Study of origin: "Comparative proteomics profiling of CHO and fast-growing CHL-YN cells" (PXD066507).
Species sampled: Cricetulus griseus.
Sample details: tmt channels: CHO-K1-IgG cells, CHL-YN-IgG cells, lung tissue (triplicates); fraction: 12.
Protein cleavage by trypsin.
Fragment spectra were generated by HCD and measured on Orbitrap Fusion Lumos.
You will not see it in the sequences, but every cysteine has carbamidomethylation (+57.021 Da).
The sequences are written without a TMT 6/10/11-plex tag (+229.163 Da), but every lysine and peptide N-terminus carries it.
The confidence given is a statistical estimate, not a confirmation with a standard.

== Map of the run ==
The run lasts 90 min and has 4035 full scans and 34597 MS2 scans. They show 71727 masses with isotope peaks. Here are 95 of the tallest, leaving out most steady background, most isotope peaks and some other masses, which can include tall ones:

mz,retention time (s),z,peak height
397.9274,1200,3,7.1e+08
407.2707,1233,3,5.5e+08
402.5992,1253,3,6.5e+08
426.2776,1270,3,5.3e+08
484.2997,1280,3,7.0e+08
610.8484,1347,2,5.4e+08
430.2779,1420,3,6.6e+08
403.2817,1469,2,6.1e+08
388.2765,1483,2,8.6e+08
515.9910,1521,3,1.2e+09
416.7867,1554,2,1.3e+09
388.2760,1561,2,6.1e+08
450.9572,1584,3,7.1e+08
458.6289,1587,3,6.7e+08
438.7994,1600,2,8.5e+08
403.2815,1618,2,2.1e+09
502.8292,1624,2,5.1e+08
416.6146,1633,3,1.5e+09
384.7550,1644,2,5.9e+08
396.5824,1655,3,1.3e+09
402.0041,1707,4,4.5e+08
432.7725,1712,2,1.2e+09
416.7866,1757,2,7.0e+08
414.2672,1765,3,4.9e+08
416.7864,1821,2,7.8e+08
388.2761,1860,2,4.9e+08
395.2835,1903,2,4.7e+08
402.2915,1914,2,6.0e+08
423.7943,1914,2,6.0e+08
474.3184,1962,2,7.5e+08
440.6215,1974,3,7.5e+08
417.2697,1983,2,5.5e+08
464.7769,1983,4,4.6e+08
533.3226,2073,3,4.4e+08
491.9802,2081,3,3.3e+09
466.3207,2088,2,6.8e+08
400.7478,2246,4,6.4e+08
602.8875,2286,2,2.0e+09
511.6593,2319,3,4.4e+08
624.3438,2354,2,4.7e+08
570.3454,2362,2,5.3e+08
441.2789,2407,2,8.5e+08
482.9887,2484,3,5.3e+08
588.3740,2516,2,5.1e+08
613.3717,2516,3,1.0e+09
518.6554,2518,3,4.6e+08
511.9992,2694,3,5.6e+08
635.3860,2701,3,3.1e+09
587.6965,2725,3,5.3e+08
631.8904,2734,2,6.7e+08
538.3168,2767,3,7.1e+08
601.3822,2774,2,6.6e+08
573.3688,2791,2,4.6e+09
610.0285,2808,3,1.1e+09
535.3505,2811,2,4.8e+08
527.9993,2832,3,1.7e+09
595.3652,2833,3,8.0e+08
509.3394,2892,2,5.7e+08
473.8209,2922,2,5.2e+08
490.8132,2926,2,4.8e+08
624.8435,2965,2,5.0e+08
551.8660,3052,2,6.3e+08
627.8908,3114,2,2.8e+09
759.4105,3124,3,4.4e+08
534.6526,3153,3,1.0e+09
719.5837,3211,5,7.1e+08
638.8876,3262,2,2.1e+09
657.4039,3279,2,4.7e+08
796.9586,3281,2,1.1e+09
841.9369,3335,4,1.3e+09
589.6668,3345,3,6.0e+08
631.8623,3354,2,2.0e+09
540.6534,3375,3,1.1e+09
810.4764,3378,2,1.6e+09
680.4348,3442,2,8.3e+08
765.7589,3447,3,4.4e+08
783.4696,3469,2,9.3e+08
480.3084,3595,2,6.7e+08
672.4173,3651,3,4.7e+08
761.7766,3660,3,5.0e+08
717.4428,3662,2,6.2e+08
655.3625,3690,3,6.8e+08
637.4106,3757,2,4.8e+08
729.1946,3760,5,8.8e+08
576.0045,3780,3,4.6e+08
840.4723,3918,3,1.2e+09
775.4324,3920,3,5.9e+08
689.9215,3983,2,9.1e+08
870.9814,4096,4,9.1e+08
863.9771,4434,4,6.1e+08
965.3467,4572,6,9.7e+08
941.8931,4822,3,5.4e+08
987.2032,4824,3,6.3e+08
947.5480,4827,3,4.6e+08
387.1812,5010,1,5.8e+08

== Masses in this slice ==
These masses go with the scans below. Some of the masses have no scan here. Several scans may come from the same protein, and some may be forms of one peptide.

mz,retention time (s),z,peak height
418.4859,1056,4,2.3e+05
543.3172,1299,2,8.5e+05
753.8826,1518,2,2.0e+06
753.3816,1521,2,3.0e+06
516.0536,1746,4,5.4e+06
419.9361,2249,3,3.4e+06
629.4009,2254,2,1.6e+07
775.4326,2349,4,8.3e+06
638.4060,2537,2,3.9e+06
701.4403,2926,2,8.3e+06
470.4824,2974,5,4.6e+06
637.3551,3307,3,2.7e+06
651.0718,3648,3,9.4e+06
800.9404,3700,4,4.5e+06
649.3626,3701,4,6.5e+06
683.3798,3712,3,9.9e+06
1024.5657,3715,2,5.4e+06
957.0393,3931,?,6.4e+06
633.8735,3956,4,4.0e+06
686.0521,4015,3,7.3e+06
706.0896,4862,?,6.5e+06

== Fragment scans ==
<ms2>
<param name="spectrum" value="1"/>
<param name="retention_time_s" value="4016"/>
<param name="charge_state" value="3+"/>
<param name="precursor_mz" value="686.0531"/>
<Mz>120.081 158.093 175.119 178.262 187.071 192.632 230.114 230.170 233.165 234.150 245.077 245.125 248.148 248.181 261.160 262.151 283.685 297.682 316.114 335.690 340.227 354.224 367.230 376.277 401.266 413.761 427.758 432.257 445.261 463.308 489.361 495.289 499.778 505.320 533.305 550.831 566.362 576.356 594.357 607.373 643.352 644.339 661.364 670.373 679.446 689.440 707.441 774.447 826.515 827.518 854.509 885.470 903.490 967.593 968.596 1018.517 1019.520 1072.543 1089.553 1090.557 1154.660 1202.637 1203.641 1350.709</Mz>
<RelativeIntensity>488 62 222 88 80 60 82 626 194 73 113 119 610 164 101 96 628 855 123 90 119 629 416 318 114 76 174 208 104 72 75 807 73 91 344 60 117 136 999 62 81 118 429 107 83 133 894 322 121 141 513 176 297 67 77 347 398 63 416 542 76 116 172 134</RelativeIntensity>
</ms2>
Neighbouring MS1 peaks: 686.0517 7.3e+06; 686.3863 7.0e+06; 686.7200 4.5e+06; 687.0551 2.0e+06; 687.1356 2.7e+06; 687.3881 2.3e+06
Possible peptides:
#1 HQVLFIADEIQTGLSR, 0.99
Protein: Ornithine aminotransferase (Oat, G3HVE0)
Assigned peaks: 120.081 Imm-F, 158.093 y1-NH3, 175.119 y1, 187.071 int(AD), 230.114 int(QT), 230.170 tag ion, 233.165 int(LF-CO), 245.077 int(DE), 245.125 y2-NH3, 248.148 b2 2+, 261.160 int(LF), 262.151 y2, 297.682 b3 2+, 316.114 int(ADE), 354.224 b4 2+, 367.230 b1, 427.758 b5 2+, 432.257 y4, 495.289 b2, 533.305 y5, 566.362 a3, 594.357 b3, 643.352 y6-H2O, 644.339 y6-NH3, 661.364 y6, 679.446 a4, 707.441 b4, 774.447 y7, 826.515 a5, 854.509 b5, 903.490 y8, 967.593 b6, 968.596 b6 isotope, 1018.517 y9, 1019.520 y9 isotope, 1089.553 y10, 1090.557 y10 isotope, 1202.637 y11, 1203.641 y11 isotope

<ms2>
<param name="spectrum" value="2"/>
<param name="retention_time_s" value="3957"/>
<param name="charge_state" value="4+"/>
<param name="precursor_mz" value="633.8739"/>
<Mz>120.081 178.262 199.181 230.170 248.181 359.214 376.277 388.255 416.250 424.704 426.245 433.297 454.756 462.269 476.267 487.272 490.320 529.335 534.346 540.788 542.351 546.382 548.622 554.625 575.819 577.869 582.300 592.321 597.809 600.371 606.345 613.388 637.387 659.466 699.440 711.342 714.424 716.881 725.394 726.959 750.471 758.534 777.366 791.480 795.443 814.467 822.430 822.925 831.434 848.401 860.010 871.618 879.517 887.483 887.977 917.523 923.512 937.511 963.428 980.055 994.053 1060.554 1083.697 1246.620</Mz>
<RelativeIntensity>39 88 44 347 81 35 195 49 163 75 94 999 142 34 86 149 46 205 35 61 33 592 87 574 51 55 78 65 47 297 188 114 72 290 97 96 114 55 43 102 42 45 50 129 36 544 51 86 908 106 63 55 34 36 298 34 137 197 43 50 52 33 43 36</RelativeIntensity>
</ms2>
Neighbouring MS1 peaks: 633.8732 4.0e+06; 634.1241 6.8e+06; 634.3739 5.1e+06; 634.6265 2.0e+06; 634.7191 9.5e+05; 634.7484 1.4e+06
Possible peptides:
#1 WLAVDHENVRPDIVLLGK, 0.99
Protein: Ornithine aminotransferase (Oat, G3HVE0)
Assigned peaks: 230.170 tag ion, 376.277 y1, 388.255 a1, 416.250 b1, 433.297 y2, 476.267 b6 2+, 529.335 b2, 540.788 b7 2+, 542.351 y8 2+, 546.382 y3, 554.625 b12 3+, 592.321 b13 3+, 597.809 b8 2+, 600.371 b3, 659.466 y4, 699.440 b4, 716.881 b10-NH3 2+, 725.394 b10 2+, 726.959 y11 2+, 758.534 y5, 791.480 y12 2+, 814.467 b5, 822.430 b12-H2O 2+, 822.925 b12-NH3 2+, 831.434 b12 2+, 860.010 y13 2+, 871.618 y6, 887.977 b13 2+, 917.523 y14 2+, 937.511 b14 2+, 994.053 b15 2+, 1083.697 y8
Probably mixed in: EIIEHGIELFNK (3+), giving 490.320 y2, 637.387 y3, 714.424 b4, 750.471 y4, 879.517 y5

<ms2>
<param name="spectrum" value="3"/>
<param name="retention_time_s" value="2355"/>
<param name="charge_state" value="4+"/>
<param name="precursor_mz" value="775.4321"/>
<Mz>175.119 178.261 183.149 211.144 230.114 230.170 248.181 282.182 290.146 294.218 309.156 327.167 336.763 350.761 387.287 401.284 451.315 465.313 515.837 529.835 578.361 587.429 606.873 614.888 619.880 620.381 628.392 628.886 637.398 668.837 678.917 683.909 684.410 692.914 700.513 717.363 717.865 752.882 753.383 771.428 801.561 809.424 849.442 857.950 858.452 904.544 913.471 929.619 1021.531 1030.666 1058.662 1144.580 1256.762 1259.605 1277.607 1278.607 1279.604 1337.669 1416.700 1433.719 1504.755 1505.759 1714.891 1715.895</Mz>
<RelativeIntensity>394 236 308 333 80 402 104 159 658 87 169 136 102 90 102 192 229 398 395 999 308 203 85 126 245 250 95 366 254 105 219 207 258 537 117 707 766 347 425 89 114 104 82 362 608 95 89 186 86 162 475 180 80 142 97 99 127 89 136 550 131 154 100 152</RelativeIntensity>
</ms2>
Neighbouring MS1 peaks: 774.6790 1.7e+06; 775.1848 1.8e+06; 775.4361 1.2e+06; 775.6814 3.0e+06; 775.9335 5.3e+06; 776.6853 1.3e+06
Possible peptides:
#1 KLTQEPTQPLAPSGSNTQKDDR, 0.99
Protein: Interferon-activable protein 203 isoform X1 (LOC100750669, A0A9J7JT44)
Assigned peaks: 175.119 y1, 183.149 int(PL-CO), 211.144 int(PL), 230.114 int(TQ), 230.170 tag ion, 282.182 int(PLA), 290.146 y2, 294.218 b1 2+, 309.156 int(PTQ-H2O), 327.167 int(PTQ), 350.761 b2 2+, 401.284 b3 2+, 465.313 b4 2+, 529.835 b5 2+, 578.361 b6 2+, 587.429 b1, 619.880 b7-H2O 2+, 620.381 b7-H2O 2+ isotope, 628.886 b7 2+, 668.837 y10 2+, 683.909 b8-H2O 2+, 684.410 b8-H2O 2+ isotope, 692.914 b8 2+, 700.513 b2, 717.363 y11 2+, 717.865 y11 2+ isotope, 752.882 y12 2+, 753.383 y12 2+ isotope, 801.561 b3, 809.424 y13 2+, 849.442 y14-NH3 2+, 857.950 y14 2+, 858.452 y14 2+ isotope, 913.471 y15-NH3 2+, 929.619 b4, 1030.666 a5, 1058.662 b5, 1256.762 b7, 1416.700 y11-NH3, 1433.719 y11, 1504.755 y12, 1505.759 y12 isotope, 1714.891 y14, 1715.895 y14 isotope

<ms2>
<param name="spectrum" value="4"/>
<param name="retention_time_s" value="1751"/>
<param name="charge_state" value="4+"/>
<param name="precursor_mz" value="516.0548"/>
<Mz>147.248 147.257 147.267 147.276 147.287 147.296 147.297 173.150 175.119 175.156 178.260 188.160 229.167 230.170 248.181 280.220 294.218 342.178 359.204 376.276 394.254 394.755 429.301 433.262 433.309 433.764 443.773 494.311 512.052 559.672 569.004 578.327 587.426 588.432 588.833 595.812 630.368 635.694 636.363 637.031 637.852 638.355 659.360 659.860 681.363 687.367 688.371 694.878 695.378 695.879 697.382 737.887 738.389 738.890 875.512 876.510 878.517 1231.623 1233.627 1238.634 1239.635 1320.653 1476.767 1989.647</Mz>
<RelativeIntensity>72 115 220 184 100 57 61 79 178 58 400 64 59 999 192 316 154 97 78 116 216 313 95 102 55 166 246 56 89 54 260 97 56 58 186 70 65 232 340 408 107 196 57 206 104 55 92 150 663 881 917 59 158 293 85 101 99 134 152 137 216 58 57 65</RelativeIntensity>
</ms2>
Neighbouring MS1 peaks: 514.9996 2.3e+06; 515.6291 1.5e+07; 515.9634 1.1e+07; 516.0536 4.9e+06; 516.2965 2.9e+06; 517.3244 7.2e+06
Possible peptides:
#1 KPSDVSSDAKPSR, 0.90
Protein: Papillary renal cell carcinoma (translocation-associated) (Prcc, A0A8C2QJA6)
Assigned peaks: 175.119 y1, 230.170 tag ion, 294.218 b1 2+, 342.178 y3-NH3, 359.204 y3, 394.254 y5 2+, 443.773 b4 2+, 587.426 b1, 637.852 b8 2+, 737.887 y12 2+

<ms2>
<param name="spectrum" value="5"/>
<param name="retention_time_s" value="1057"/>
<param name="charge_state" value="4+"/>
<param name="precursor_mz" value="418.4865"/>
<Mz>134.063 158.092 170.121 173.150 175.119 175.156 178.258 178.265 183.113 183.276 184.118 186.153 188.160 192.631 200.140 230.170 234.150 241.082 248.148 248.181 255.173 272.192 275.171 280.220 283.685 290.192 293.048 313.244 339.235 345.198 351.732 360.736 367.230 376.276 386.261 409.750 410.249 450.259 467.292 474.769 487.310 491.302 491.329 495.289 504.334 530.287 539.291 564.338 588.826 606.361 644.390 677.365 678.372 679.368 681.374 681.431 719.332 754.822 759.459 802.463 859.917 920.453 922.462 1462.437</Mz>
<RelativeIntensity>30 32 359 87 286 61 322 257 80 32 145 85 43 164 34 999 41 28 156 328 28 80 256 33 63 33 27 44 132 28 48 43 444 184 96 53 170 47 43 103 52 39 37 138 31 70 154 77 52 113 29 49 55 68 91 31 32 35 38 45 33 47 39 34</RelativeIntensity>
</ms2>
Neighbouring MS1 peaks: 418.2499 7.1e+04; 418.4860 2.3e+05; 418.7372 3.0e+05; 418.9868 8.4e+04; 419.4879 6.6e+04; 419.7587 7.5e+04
Possible peptides:
#1 HQVEEGTKER, 0.99
Protein: A-kinase anchor protein 13 (H671_3g9317, A0A061I9C6)
Assigned peaks: 158.092 y1-NH3, 175.119 y1, 184.118 b1 2+, 230.170 tag ion, 248.148 b2 2+, 339.235 a1, 367.230 b1, 410.249 y5 2+, 467.292 a2, 474.769 y6 2+, 495.289 b2, 530.287 y7-H2O 2+, 539.291 y7 2+, 588.826 y8 2+, 644.390 y3-NH3, 802.463 y5-NH3

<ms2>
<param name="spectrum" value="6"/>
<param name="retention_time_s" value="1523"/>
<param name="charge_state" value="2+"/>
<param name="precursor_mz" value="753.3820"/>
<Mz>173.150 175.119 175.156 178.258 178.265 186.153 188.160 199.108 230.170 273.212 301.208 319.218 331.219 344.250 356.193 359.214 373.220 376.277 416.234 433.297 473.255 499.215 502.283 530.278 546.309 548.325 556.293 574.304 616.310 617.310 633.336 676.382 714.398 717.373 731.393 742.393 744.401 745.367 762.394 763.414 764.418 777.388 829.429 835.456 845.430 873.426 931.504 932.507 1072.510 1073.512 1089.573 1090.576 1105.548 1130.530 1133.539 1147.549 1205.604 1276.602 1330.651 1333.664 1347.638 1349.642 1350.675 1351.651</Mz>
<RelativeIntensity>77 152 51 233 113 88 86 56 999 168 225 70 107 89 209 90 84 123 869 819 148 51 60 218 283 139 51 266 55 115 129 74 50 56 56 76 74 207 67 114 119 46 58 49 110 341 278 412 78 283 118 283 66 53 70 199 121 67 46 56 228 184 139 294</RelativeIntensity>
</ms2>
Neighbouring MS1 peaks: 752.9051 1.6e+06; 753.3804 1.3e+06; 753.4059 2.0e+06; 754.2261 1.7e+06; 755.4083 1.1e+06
Possible peptides:
#1 EGNSQQPYPTR, 0.99
Protein: Midasin (Mdn1, A0A9J7FJL6)
Assigned peaks: 175.119 y1, 230.170 tag ion, 331.219 a1, 356.193 y3-NH3, 359.214 b1, 373.220 y3, 416.234 b2, 502.283 a3, 530.278 b3, 616.310 y5-NH3, 617.310 b4, 633.336 y5, 717.373 a5, 745.367 b5, 845.430 a6, 873.426 b6, 1072.510 y9-H2O, 1105.548 a8, 1130.530 y10-NH3, 1133.539 b8, 1147.549 y10

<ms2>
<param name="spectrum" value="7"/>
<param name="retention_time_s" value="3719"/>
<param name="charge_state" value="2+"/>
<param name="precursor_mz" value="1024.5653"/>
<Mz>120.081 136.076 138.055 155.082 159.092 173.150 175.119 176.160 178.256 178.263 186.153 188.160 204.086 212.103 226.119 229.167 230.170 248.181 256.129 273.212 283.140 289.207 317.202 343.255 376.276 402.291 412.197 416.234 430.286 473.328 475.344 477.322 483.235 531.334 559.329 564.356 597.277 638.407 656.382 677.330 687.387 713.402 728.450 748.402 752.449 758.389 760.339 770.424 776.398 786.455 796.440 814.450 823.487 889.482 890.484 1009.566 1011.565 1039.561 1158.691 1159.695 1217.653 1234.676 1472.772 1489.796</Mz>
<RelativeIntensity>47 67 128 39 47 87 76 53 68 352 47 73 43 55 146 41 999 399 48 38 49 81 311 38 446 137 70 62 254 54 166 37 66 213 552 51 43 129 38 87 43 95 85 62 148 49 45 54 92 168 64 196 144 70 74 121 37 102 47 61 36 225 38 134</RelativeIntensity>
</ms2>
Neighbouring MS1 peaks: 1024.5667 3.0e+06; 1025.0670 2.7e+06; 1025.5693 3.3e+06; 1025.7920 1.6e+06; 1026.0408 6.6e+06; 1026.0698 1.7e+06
Possible peptides:
#1 SLEPGTPQWANYVK, 0.99
Protein: Galactokinase (I79_014328, G3HTU8)
Assigned peaks: 136.076 Imm-Y, 155.082 int(PG), 159.092 Imm-W, 226.119 int(PQ), 230.170 tag ion, 256.129 int(PGT), 289.207 a1, 317.202 b1, 376.276 y1, 402.291 a2, 412.197 int(PQW), 430.286 b2, 475.344 y2, 483.235 int(PQWA), 531.334 a3, 559.329 b3, 597.277 int(PQWAN), 638.407 y3, 656.382 b4, 713.402 b5, 752.449 y4, 760.339 int(PQWANY), 786.455 a6, 796.440 b6-H2O, 814.450 b6, 823.487 y5, 1009.566 y6, 1011.565 a8, 1039.561 b8, 1217.653 y8-NH3, 1234.676 y8, 1472.772 y11-NH3, 1489.796 y11

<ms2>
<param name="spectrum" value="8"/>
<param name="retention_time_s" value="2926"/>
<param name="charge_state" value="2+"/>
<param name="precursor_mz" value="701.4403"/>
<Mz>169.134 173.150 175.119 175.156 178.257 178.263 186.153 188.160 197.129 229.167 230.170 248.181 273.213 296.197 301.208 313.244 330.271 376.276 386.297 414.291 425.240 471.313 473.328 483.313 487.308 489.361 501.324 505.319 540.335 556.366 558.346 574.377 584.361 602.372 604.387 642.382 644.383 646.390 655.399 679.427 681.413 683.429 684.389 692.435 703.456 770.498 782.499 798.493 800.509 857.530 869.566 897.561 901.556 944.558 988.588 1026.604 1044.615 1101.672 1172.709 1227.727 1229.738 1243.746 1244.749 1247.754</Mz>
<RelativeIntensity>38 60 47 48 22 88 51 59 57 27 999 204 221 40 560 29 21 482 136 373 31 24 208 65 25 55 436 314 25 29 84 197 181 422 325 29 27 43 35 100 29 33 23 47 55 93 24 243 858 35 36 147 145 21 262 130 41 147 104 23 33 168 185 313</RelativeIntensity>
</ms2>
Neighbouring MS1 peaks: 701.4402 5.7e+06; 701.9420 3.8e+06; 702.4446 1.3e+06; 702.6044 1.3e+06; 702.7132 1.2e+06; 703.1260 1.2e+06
Possible peptides:
#1 ALSTPVVEK, 0.99
Protein: Transcription initiation factor IIE subunit beta (Gtf2e2, G3H610)
Assigned peaks: 169.134 int(PV-CO), 197.129 int(PV), 230.170 tag ion, 273.213 a1, 296.197 int(PVV), 301.208 b1, 376.276 y1, 386.297 a2, 414.291 b2, 425.240 int(PVVE), 473.328 a3, 483.313 b3-H2O, 487.308 y2-H2O, 501.324 b3, 505.319 y2, 574.377 a4, 584.361 b4-H2O, 602.372 b4, 604.387 y3, 681.413 b5-H2O, 692.435 p-H2O 2+, 703.456 y4, 770.498 a6, 782.499 y5-H2O, 798.493 b6, 800.509 y5, 869.566 a7, 897.561 b7, 901.556 y6, 988.588 y7, 1026.604 b8, 1101.672 y8

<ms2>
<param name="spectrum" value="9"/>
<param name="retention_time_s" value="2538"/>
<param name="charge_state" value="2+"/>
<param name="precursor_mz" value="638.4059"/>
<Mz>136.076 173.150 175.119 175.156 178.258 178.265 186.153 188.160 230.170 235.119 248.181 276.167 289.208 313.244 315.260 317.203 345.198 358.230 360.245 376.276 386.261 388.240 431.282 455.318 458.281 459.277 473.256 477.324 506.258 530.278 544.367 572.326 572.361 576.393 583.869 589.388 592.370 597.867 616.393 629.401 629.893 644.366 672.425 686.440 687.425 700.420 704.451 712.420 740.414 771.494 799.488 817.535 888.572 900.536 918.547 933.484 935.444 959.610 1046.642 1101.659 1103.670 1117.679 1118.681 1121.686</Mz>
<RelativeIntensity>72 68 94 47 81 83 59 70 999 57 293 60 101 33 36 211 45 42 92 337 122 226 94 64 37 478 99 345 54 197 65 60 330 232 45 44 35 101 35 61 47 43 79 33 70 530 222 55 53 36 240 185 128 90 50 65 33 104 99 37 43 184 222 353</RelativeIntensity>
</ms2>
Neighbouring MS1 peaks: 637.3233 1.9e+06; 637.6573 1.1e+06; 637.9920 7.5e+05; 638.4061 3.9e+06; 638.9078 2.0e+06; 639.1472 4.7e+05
Possible peptides:
#1 SAALQVTK, 0.99
Protein: Papillary renal cell carcinoma (translocation-associated) (Prcc, A0A8C2QJA6)
Assigned peaks: 230.170 tag ion, 289.208 a1, 317.203 b1, 360.245 a2, 376.276 y1, 388.240 b2, 431.282 a3, 459.277 b3, 477.324 y2, 544.367 a4, 572.361 b4, 576.393 y3, 629.401 p-H2O 2+, 629.893 p-NH3 2+, 672.425 a5, 686.440 y4-H2O, 687.425 y4-NH3, 700.420 b5, 704.451 y4, 771.494 a6, 799.488 b6, 817.535 y5, 888.572 y6, 900.536 b7, 959.610 y7

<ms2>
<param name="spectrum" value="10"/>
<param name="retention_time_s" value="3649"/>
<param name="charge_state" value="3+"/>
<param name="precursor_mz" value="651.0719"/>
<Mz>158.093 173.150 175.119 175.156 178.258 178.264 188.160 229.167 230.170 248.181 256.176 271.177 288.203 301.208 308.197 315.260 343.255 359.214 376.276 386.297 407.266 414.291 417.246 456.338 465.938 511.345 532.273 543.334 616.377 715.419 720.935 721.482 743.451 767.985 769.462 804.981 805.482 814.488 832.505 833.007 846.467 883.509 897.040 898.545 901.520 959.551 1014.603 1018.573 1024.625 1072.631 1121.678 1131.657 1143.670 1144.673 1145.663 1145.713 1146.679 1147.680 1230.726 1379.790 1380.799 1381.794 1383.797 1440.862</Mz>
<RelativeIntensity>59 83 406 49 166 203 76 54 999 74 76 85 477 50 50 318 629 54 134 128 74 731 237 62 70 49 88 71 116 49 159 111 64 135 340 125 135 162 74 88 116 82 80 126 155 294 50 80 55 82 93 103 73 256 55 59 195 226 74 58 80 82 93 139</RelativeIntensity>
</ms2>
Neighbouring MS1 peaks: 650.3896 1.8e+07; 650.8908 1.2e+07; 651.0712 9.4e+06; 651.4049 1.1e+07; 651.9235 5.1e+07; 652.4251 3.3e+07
Possible peptides:
#1 LAPPLVIKEDEIR, 0.99
Protein: Ornithine aminotransferase (Oat, G3HVE0)
Assigned peaks: 158.093 y1-NH3, 175.119 y1, 230.170 tag ion, 271.177 y2-NH3, 288.203 y2, 308.197 int(PPL), 315.260 a1, 343.255 b1, 386.297 a2, 407.266 int(PPLV), 414.291 b2, 417.246 y3, 511.345 b3, 532.273 y4, 715.419 int(IKED), 720.935 y10 2+, 721.482 b5, 767.985 b10 2+, 769.462 y11 2+, 804.981 y12 2+, 805.482 y12 2+ isotope, 832.505 b11 2+, 833.007 b11 2+ isotope, 1018.573 y6, 1131.657 y7, 1230.726 y8, 1440.862 y10

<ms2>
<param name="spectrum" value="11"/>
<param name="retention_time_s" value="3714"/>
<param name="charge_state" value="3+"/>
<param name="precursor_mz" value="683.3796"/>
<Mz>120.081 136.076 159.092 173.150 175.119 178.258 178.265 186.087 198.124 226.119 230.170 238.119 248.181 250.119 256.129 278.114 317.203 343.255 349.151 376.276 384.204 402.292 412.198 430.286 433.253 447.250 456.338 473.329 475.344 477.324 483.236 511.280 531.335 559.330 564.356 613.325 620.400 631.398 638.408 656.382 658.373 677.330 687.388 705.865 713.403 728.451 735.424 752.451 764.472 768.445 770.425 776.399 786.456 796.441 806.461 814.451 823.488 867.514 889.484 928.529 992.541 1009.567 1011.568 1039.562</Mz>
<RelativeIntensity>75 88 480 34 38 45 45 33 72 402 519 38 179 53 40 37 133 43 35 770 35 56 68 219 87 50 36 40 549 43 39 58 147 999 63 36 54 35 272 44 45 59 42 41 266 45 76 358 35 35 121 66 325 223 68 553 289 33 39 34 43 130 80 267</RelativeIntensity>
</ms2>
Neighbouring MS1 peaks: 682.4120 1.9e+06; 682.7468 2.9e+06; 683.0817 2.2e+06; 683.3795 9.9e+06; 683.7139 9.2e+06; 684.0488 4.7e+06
Same neutral mass as scan 7, in a different charge state and at about the same time. Shared peaks include that scan's b6, b8, y1, y2, y3, y4, y5 and y6.
Possible peptides:
#1 SLEPGTPQWANYVK, 0.99
Protein: Galactokinase (I79_014328, G3HTU8)
Assigned peaks: 136.076 Imm-Y, 159.092 Imm-W, 186.087 int(AN), 198.124 int(PQ-CO), 226.119 int(PQ), 230.170 tag ion, 238.119 int(PGT-H2O), 250.119 int(NY-CO), 256.129 int(PGT), 278.114 int(NY), 317.203 b1, 349.151 int(ANY), 376.276 y1, 402.292 a2, 412.198 int(PQW), 430.286 b2, 475.344 y2, 483.236 int(PQWA), 531.335 a3, 559.330 b3, 620.400 y3-H2O, 638.408 y3, 656.382 b4, 713.403 b5, 735.424 y4-NH3, 752.451 y4, 786.456 a6, 796.441 b6-H2O, 806.461 y5-NH3, 814.451 b6, 823.488 y5, 992.541 y6-NH3, 1009.567 y6, 1011.568 a8, 1039.562 b8

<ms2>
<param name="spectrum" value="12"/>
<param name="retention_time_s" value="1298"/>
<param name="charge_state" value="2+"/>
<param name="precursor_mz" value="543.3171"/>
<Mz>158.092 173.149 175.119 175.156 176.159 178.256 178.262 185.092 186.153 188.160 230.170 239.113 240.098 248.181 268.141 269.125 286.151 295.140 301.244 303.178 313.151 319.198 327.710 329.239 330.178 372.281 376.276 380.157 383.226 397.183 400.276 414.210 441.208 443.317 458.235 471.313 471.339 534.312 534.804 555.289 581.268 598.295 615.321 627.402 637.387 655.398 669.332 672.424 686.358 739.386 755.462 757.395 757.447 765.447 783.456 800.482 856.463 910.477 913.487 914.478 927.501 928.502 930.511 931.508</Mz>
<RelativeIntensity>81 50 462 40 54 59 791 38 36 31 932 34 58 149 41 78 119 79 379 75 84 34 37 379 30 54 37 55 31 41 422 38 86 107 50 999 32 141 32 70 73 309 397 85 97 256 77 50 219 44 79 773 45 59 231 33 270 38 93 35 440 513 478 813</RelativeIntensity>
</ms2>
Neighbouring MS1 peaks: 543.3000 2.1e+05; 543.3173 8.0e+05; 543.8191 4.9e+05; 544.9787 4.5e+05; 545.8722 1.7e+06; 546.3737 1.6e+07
Possible peptides:
#1 VAAPSQQR, 0.99
Protein: Cytosolic iron-sulfur assembly component 3 (Ciao3, G3HBU9)
Assigned peaks: 158.092 y1-NH3, 175.119 y1, 185.092 int(PS), 230.170 tag ion, 286.151 y2-NH3, 295.140 int(PSQ-H2O), 301.244 a1, 303.178 y2, 313.151 int(PSQ), 329.239 b1, 372.281 a2, 400.276 b2, 414.210 y3-NH3, 441.208 int(PSQQ), 443.317 a3, 471.313 b3, 534.312 p-H2O 2+, 534.804 p-NH3 2+, 598.295 y5-NH3, 615.321 y5, 627.402 a5, 637.387 b5-H2O, 655.398 b5, 669.332 y6-NH3, 686.358 y6, 739.386 y7-H2O, 755.462 a6, 757.395 y7, 765.447 b6-H2O, 783.456 b6

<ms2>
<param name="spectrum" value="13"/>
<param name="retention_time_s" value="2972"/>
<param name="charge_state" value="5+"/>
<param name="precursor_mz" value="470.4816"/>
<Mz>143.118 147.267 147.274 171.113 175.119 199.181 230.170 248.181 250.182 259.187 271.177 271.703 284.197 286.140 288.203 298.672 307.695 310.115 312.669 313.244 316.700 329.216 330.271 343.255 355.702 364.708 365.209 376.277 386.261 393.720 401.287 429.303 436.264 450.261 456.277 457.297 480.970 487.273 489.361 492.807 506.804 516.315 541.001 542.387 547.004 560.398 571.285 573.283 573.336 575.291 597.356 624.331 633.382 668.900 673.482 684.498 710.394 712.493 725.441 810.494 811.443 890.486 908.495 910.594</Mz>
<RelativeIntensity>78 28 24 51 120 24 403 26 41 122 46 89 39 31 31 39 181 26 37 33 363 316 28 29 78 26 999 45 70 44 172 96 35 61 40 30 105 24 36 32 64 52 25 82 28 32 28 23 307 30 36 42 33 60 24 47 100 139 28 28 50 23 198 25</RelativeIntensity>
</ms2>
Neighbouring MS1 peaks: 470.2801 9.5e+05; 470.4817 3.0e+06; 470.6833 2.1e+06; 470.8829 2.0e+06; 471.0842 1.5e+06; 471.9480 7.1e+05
Possible peptides:
#1 LRDN[+0.9840]GLLAKPTHGDIIR, 0.99
Protein: Ornithine aminotransferase (Oat, G3HVE0)
Assigned peaks: 143.118 int(GL-CO), 171.113 int(GL), 175.119 y1, 230.170 tag ion, 250.182 b2 2+, 271.177 y2-NH3, 284.197 int(GLL), 286.140 int(N[+0.9840]GL), 288.203 y2, 307.695 b3 2+, 310.115 int(HGD), 343.255 b1, 355.702 y6 2+, 365.209 b4 2+, 393.720 b5 2+, 401.287 y3, 429.303 int(AK), 450.261 b6 2+, 480.970 b9 3+, 506.804 b7 2+, 516.315 y4, 542.387 int(LAK), 547.004 b11 3+, 573.336 y5, 597.356 b3-NH3, 633.382 y9 2+, 668.900 y10 2+, 710.394 y6, 725.441 y11 2+, 810.494 y13 2+, 811.443 y7, 890.486 y8-H2O, 908.495 y8

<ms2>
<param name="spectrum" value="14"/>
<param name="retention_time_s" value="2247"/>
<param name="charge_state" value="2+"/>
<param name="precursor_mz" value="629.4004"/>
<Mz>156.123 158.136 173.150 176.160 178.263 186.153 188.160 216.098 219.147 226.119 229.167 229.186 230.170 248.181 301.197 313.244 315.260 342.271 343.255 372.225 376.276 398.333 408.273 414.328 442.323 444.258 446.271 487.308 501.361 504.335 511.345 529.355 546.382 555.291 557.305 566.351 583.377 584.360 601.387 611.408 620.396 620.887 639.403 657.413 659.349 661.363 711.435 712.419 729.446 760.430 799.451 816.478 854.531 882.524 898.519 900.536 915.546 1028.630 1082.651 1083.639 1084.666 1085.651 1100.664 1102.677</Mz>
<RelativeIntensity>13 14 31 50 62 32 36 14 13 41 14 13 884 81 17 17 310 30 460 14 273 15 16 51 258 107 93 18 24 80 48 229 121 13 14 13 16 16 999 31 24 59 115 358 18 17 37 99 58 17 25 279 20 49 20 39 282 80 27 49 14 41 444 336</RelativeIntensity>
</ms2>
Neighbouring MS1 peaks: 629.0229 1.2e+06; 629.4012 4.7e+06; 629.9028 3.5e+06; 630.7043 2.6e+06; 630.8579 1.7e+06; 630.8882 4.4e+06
Possible peptides:
#1 IVSQPQK, 0.99
Protein: Hemopexin (Hpx, G3INL3)
Assigned peaks: 216.098 int(SQ), 226.119 int(QP), 230.170 tag ion, 315.260 a1, 343.255 b1, 376.276 y1, 414.328 a2, 442.323 b2, 487.308 y2-NH3, 501.361 a3, 504.335 y2, 511.345 b3-H2O, 529.355 b3, 583.377 y3-H2O, 584.360 y3-NH3, 601.387 y3, 620.396 p-H2O 2+, 620.887 p-NH3 2+, 639.403 b4-H2O, 657.413 b4, 711.435 y4-H2O, 712.419 y4-NH3, 729.446 y4, 799.451 y5-NH3, 816.478 y5, 854.531 a6, 882.524 b6, 898.519 y6-NH3, 915.546 y6

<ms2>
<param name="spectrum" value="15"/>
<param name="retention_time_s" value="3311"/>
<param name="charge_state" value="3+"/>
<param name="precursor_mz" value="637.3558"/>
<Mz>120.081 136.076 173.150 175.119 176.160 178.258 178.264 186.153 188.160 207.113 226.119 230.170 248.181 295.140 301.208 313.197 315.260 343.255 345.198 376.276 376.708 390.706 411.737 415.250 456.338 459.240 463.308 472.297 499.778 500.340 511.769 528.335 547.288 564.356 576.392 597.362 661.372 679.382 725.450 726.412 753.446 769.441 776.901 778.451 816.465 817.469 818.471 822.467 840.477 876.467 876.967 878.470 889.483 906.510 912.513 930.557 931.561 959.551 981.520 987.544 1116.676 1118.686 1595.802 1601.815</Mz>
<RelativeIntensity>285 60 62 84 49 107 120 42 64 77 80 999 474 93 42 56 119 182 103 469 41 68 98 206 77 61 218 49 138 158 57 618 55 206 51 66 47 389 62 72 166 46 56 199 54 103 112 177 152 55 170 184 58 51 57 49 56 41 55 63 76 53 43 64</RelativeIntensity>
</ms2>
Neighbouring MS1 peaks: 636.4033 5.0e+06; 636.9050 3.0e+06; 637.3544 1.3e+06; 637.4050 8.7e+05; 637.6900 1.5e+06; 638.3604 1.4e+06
Possible peptides:
#1 LEASRPDFFNQK, 0.90
Protein: Cytosolic iron-sulfur assembly component 3 (Ciao3, G3HBU9)
Assigned peaks: 120.081 Imm-F, 230.170 tag ion, 315.260 a1, 343.255 b1, 376.276 y1, 472.297 b2, 499.778 b7 2+, 769.441 b5-NH3, 912.513 y5, 981.520 b7-NH3

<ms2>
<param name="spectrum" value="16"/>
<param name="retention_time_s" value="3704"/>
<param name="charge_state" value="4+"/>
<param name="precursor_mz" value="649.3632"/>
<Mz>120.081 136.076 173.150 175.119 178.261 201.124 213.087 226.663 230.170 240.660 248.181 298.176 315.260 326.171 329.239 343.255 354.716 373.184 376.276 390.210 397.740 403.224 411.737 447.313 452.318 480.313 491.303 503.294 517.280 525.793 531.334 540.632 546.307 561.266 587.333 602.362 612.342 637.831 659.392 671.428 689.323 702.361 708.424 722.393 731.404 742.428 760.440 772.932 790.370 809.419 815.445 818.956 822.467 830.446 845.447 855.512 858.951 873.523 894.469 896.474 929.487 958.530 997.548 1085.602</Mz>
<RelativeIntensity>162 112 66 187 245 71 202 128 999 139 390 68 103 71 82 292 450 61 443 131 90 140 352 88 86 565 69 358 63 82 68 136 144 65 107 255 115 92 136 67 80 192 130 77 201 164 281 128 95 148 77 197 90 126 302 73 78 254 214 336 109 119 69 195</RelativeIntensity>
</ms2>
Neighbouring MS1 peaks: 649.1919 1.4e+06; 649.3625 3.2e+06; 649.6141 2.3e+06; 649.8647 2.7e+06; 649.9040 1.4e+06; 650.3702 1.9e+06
Possible peptides:
#1 IHLDNLDKNDLNEVLQSR, 0.99
Protein: Midasin (Mdn1, A0A9J7FJL6)
Assigned peaks: 175.119 y1, 230.170 tag ion, 240.660 b2 2+, 315.260 a1, 343.255 b1, 354.716 b4 2+, 373.184 y3-NH3, 390.210 y3, 403.224 b5-NH3 2+, 411.737 b5 2+, 452.318 a2, 480.313 b2, 503.294 y4, 517.280 b7-NH3 2+, 525.793 b7 2+, 546.307 b10 3+, 587.333 int(DKN), 602.362 y5, 702.361 int(DKND), 708.424 b4, 731.404 y6, 772.932 y11 2+, 818.956 b10 2+, 822.467 b5, 830.446 y12 2+, 845.447 y7, 958.530 y8

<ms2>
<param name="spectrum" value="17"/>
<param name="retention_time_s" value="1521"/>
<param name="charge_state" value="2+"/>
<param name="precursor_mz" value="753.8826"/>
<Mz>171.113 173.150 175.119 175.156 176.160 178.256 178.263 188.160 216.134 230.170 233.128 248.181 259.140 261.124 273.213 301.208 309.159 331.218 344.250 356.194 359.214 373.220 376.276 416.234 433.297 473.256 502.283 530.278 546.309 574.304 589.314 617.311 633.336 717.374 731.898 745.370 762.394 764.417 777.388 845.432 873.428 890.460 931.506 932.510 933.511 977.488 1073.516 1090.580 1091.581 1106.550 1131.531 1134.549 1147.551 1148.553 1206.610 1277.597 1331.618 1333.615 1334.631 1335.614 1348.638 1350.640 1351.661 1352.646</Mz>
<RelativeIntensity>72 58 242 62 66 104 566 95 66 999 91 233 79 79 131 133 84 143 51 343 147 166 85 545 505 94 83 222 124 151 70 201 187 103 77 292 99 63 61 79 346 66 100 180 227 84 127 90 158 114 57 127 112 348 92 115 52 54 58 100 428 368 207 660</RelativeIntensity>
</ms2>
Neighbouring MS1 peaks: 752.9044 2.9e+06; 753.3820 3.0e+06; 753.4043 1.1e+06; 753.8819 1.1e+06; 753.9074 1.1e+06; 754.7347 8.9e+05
Possible peptides:
#1 EGNSQQPYPTR selected as M+1, 0.99
Protein: Midasin (Mdn1, A0A9J7FJL6)
Assigned peaks: 175.119 y1, 230.170 tag ion, 259.140 y2-NH3, 331.218 a1, 356.194 y3-NH3, 359.214 b1, 373.220 y3, 416.234 b2, 502.283 a3, 530.278 b3, 589.314 a4, 617.311 b4, 633.336 y5, 717.374 a5, 745.370 b5, 845.432 a6, 873.428 b6, 1147.551 y10, 1148.553 y10 isotope

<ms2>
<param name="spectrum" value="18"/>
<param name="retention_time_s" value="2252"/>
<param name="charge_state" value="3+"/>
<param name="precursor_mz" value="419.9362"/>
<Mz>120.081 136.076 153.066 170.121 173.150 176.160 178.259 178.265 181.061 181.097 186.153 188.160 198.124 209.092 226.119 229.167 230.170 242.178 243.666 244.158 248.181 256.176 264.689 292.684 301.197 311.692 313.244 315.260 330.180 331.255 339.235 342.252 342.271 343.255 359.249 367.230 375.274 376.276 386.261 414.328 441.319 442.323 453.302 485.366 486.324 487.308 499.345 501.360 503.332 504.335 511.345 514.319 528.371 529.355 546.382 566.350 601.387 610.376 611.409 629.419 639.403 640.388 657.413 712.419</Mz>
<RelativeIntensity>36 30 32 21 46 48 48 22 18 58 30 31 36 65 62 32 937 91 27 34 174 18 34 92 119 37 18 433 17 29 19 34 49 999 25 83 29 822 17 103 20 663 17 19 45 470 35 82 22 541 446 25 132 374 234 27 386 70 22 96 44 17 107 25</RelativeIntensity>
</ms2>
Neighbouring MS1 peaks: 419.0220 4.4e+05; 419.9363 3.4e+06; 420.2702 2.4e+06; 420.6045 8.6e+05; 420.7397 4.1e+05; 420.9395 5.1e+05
Same neutral mass as scan 14, at another charge and at about the same time. The peaks in common include scan 14's b1, b2, b3, b4, y1, y2 and y3.
Possible peptides:
#1 IVSQPQK, 0.99
Protein: Hemopexin (Hpx, G3INL3)
Assigned peaks: 198.124 int(QP-CO), 226.119 int(QP), 230.170 tag ion, 244.158 y2-NH3 2+, 292.684 y3-NH3 2+, 301.197 y3 2+, 315.260 a1, 343.255 b1, 359.249 y1-NH3, 376.276 y1, 414.328 a2, 442.323 b2, 486.324 y2-H2O, 487.308 y2-NH3, 501.360 a3, 504.335 y2, 511.345 b3-H2O, 529.355 b3, 601.387 y3, 629.419 a4, 639.403 b4-H2O, 640.388 b4-NH3, 657.413 b4, 712.419 y4-NH3

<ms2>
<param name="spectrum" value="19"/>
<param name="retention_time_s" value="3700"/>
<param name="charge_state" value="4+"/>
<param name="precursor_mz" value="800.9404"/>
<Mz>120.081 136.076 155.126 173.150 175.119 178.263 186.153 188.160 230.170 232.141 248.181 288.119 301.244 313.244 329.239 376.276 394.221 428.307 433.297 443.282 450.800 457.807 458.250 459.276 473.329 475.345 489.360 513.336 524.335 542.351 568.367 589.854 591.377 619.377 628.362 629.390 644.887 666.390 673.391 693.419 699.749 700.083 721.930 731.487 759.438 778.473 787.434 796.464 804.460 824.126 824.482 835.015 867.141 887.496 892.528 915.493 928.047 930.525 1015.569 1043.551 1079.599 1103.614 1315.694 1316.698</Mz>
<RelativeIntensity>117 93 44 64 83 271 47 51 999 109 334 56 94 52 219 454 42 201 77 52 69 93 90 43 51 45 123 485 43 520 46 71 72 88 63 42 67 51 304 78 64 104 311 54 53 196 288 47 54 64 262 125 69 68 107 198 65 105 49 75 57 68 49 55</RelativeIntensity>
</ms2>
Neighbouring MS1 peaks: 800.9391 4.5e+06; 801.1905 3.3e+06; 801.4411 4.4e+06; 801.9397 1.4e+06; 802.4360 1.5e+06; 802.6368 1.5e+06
Possible peptides:
#1 VVNMNQQSDTADLLGGFKPVDHK, 0.99
Protein: Midasin (Mdn1, A0A9J7FJL6)
Assigned peaks: 120.081 Imm-F, 230.170 tag ion, 288.119 int(DTA), 301.244 a1, 329.239 b1, 376.276 y1, 428.307 b2, 513.336 y2, 524.335 b3-H2O, 542.351 b3, 591.377 y6 2+, 619.377 int(GGFK), 628.362 y3, 673.391 b4, 693.419 y8 2+, 721.930 y9 2+, 759.438 a5, 778.473 y10 2+, 787.434 b5, 824.482 y5, 835.015 y11 2+, 887.496 a6, 892.528 y12 2+, 915.493 b6, 928.047 y13 2+, 1043.551 b7, 1079.599 y16 2+

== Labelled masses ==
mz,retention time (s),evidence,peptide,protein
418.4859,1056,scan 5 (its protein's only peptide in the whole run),HQVEEGTKER,A-kinase anchor protein 13 (A0A061I9C6) (rests on one peptide)
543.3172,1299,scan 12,VAAPSQQR,Ciao3
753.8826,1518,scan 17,EGNSQQPYPTR selected as M+1,Mdn1
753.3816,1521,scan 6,EGNSQQPYPTR,Mdn1
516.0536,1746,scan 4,KPSDVSSDAKPSR,Prcc
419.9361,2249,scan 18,IVSQPQK,Hpx
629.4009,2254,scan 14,IVSQPQK,Hpx
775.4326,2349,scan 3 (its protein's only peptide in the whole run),KLTQEPTQPLAPSGSNTQKDDR,Interferon-activable protein 203 isoform X1 (A0A9J7JT44) (rests on one peptide)
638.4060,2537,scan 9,SAALQVTK,Prcc
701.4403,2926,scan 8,ALSTPVVEK,Gtf2e2
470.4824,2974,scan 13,LRDN[+0.9840]GLLAKPTHGDIIR,Oat
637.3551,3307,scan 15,LEASRPDFFNQK,Ciao3
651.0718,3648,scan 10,LAPPLVIKEDEIR,Oat
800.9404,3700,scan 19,VVNMNQQSDTADLLGGFKPVDHK,Mdn1
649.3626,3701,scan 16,IHLDNLDKNDLNEVLQSR,Mdn1
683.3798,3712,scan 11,SLEPGTPQWANYVK,Galactokinase (G3HTU8)
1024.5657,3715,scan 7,SLEPGTPQWANYVK,Galactokinase (G3HTU8)
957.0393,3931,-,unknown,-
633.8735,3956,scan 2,WLAVDHENVRPDIVLLGK,Oat
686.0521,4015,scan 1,HQVLFIADEIQTGLSR,Oat
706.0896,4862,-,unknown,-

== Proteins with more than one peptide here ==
- Scans 1, 2, 10 and 13: 4 peptides of Ornithine aminotransferase (Oat, G3HVE0). These scans cover residues 256-271, 275-292 and 397-426 of its 439 residues.
- Scans 4 and 9: 2 peptides of Papillary renal cell carcinoma (translocation-associated) (Prcc, A0A8C2QJA6). These scans cover residues 205-217 and 249-256 of its 489 residues.
- Scans 6, 16, 17 and 19: 3 peptides of Midasin (Mdn1, A0A9J7FJL6). These scans cover residues 471-488, 697-719 and 3478-3488 of its 5586 residues.
- Scans 12 and 15: 2 peptides of Cytosolic iron-sulfur assembly component 3 (Ciao3, G3HBU9). These scans cover residues 103-110 and 251-262 of its 476 residues.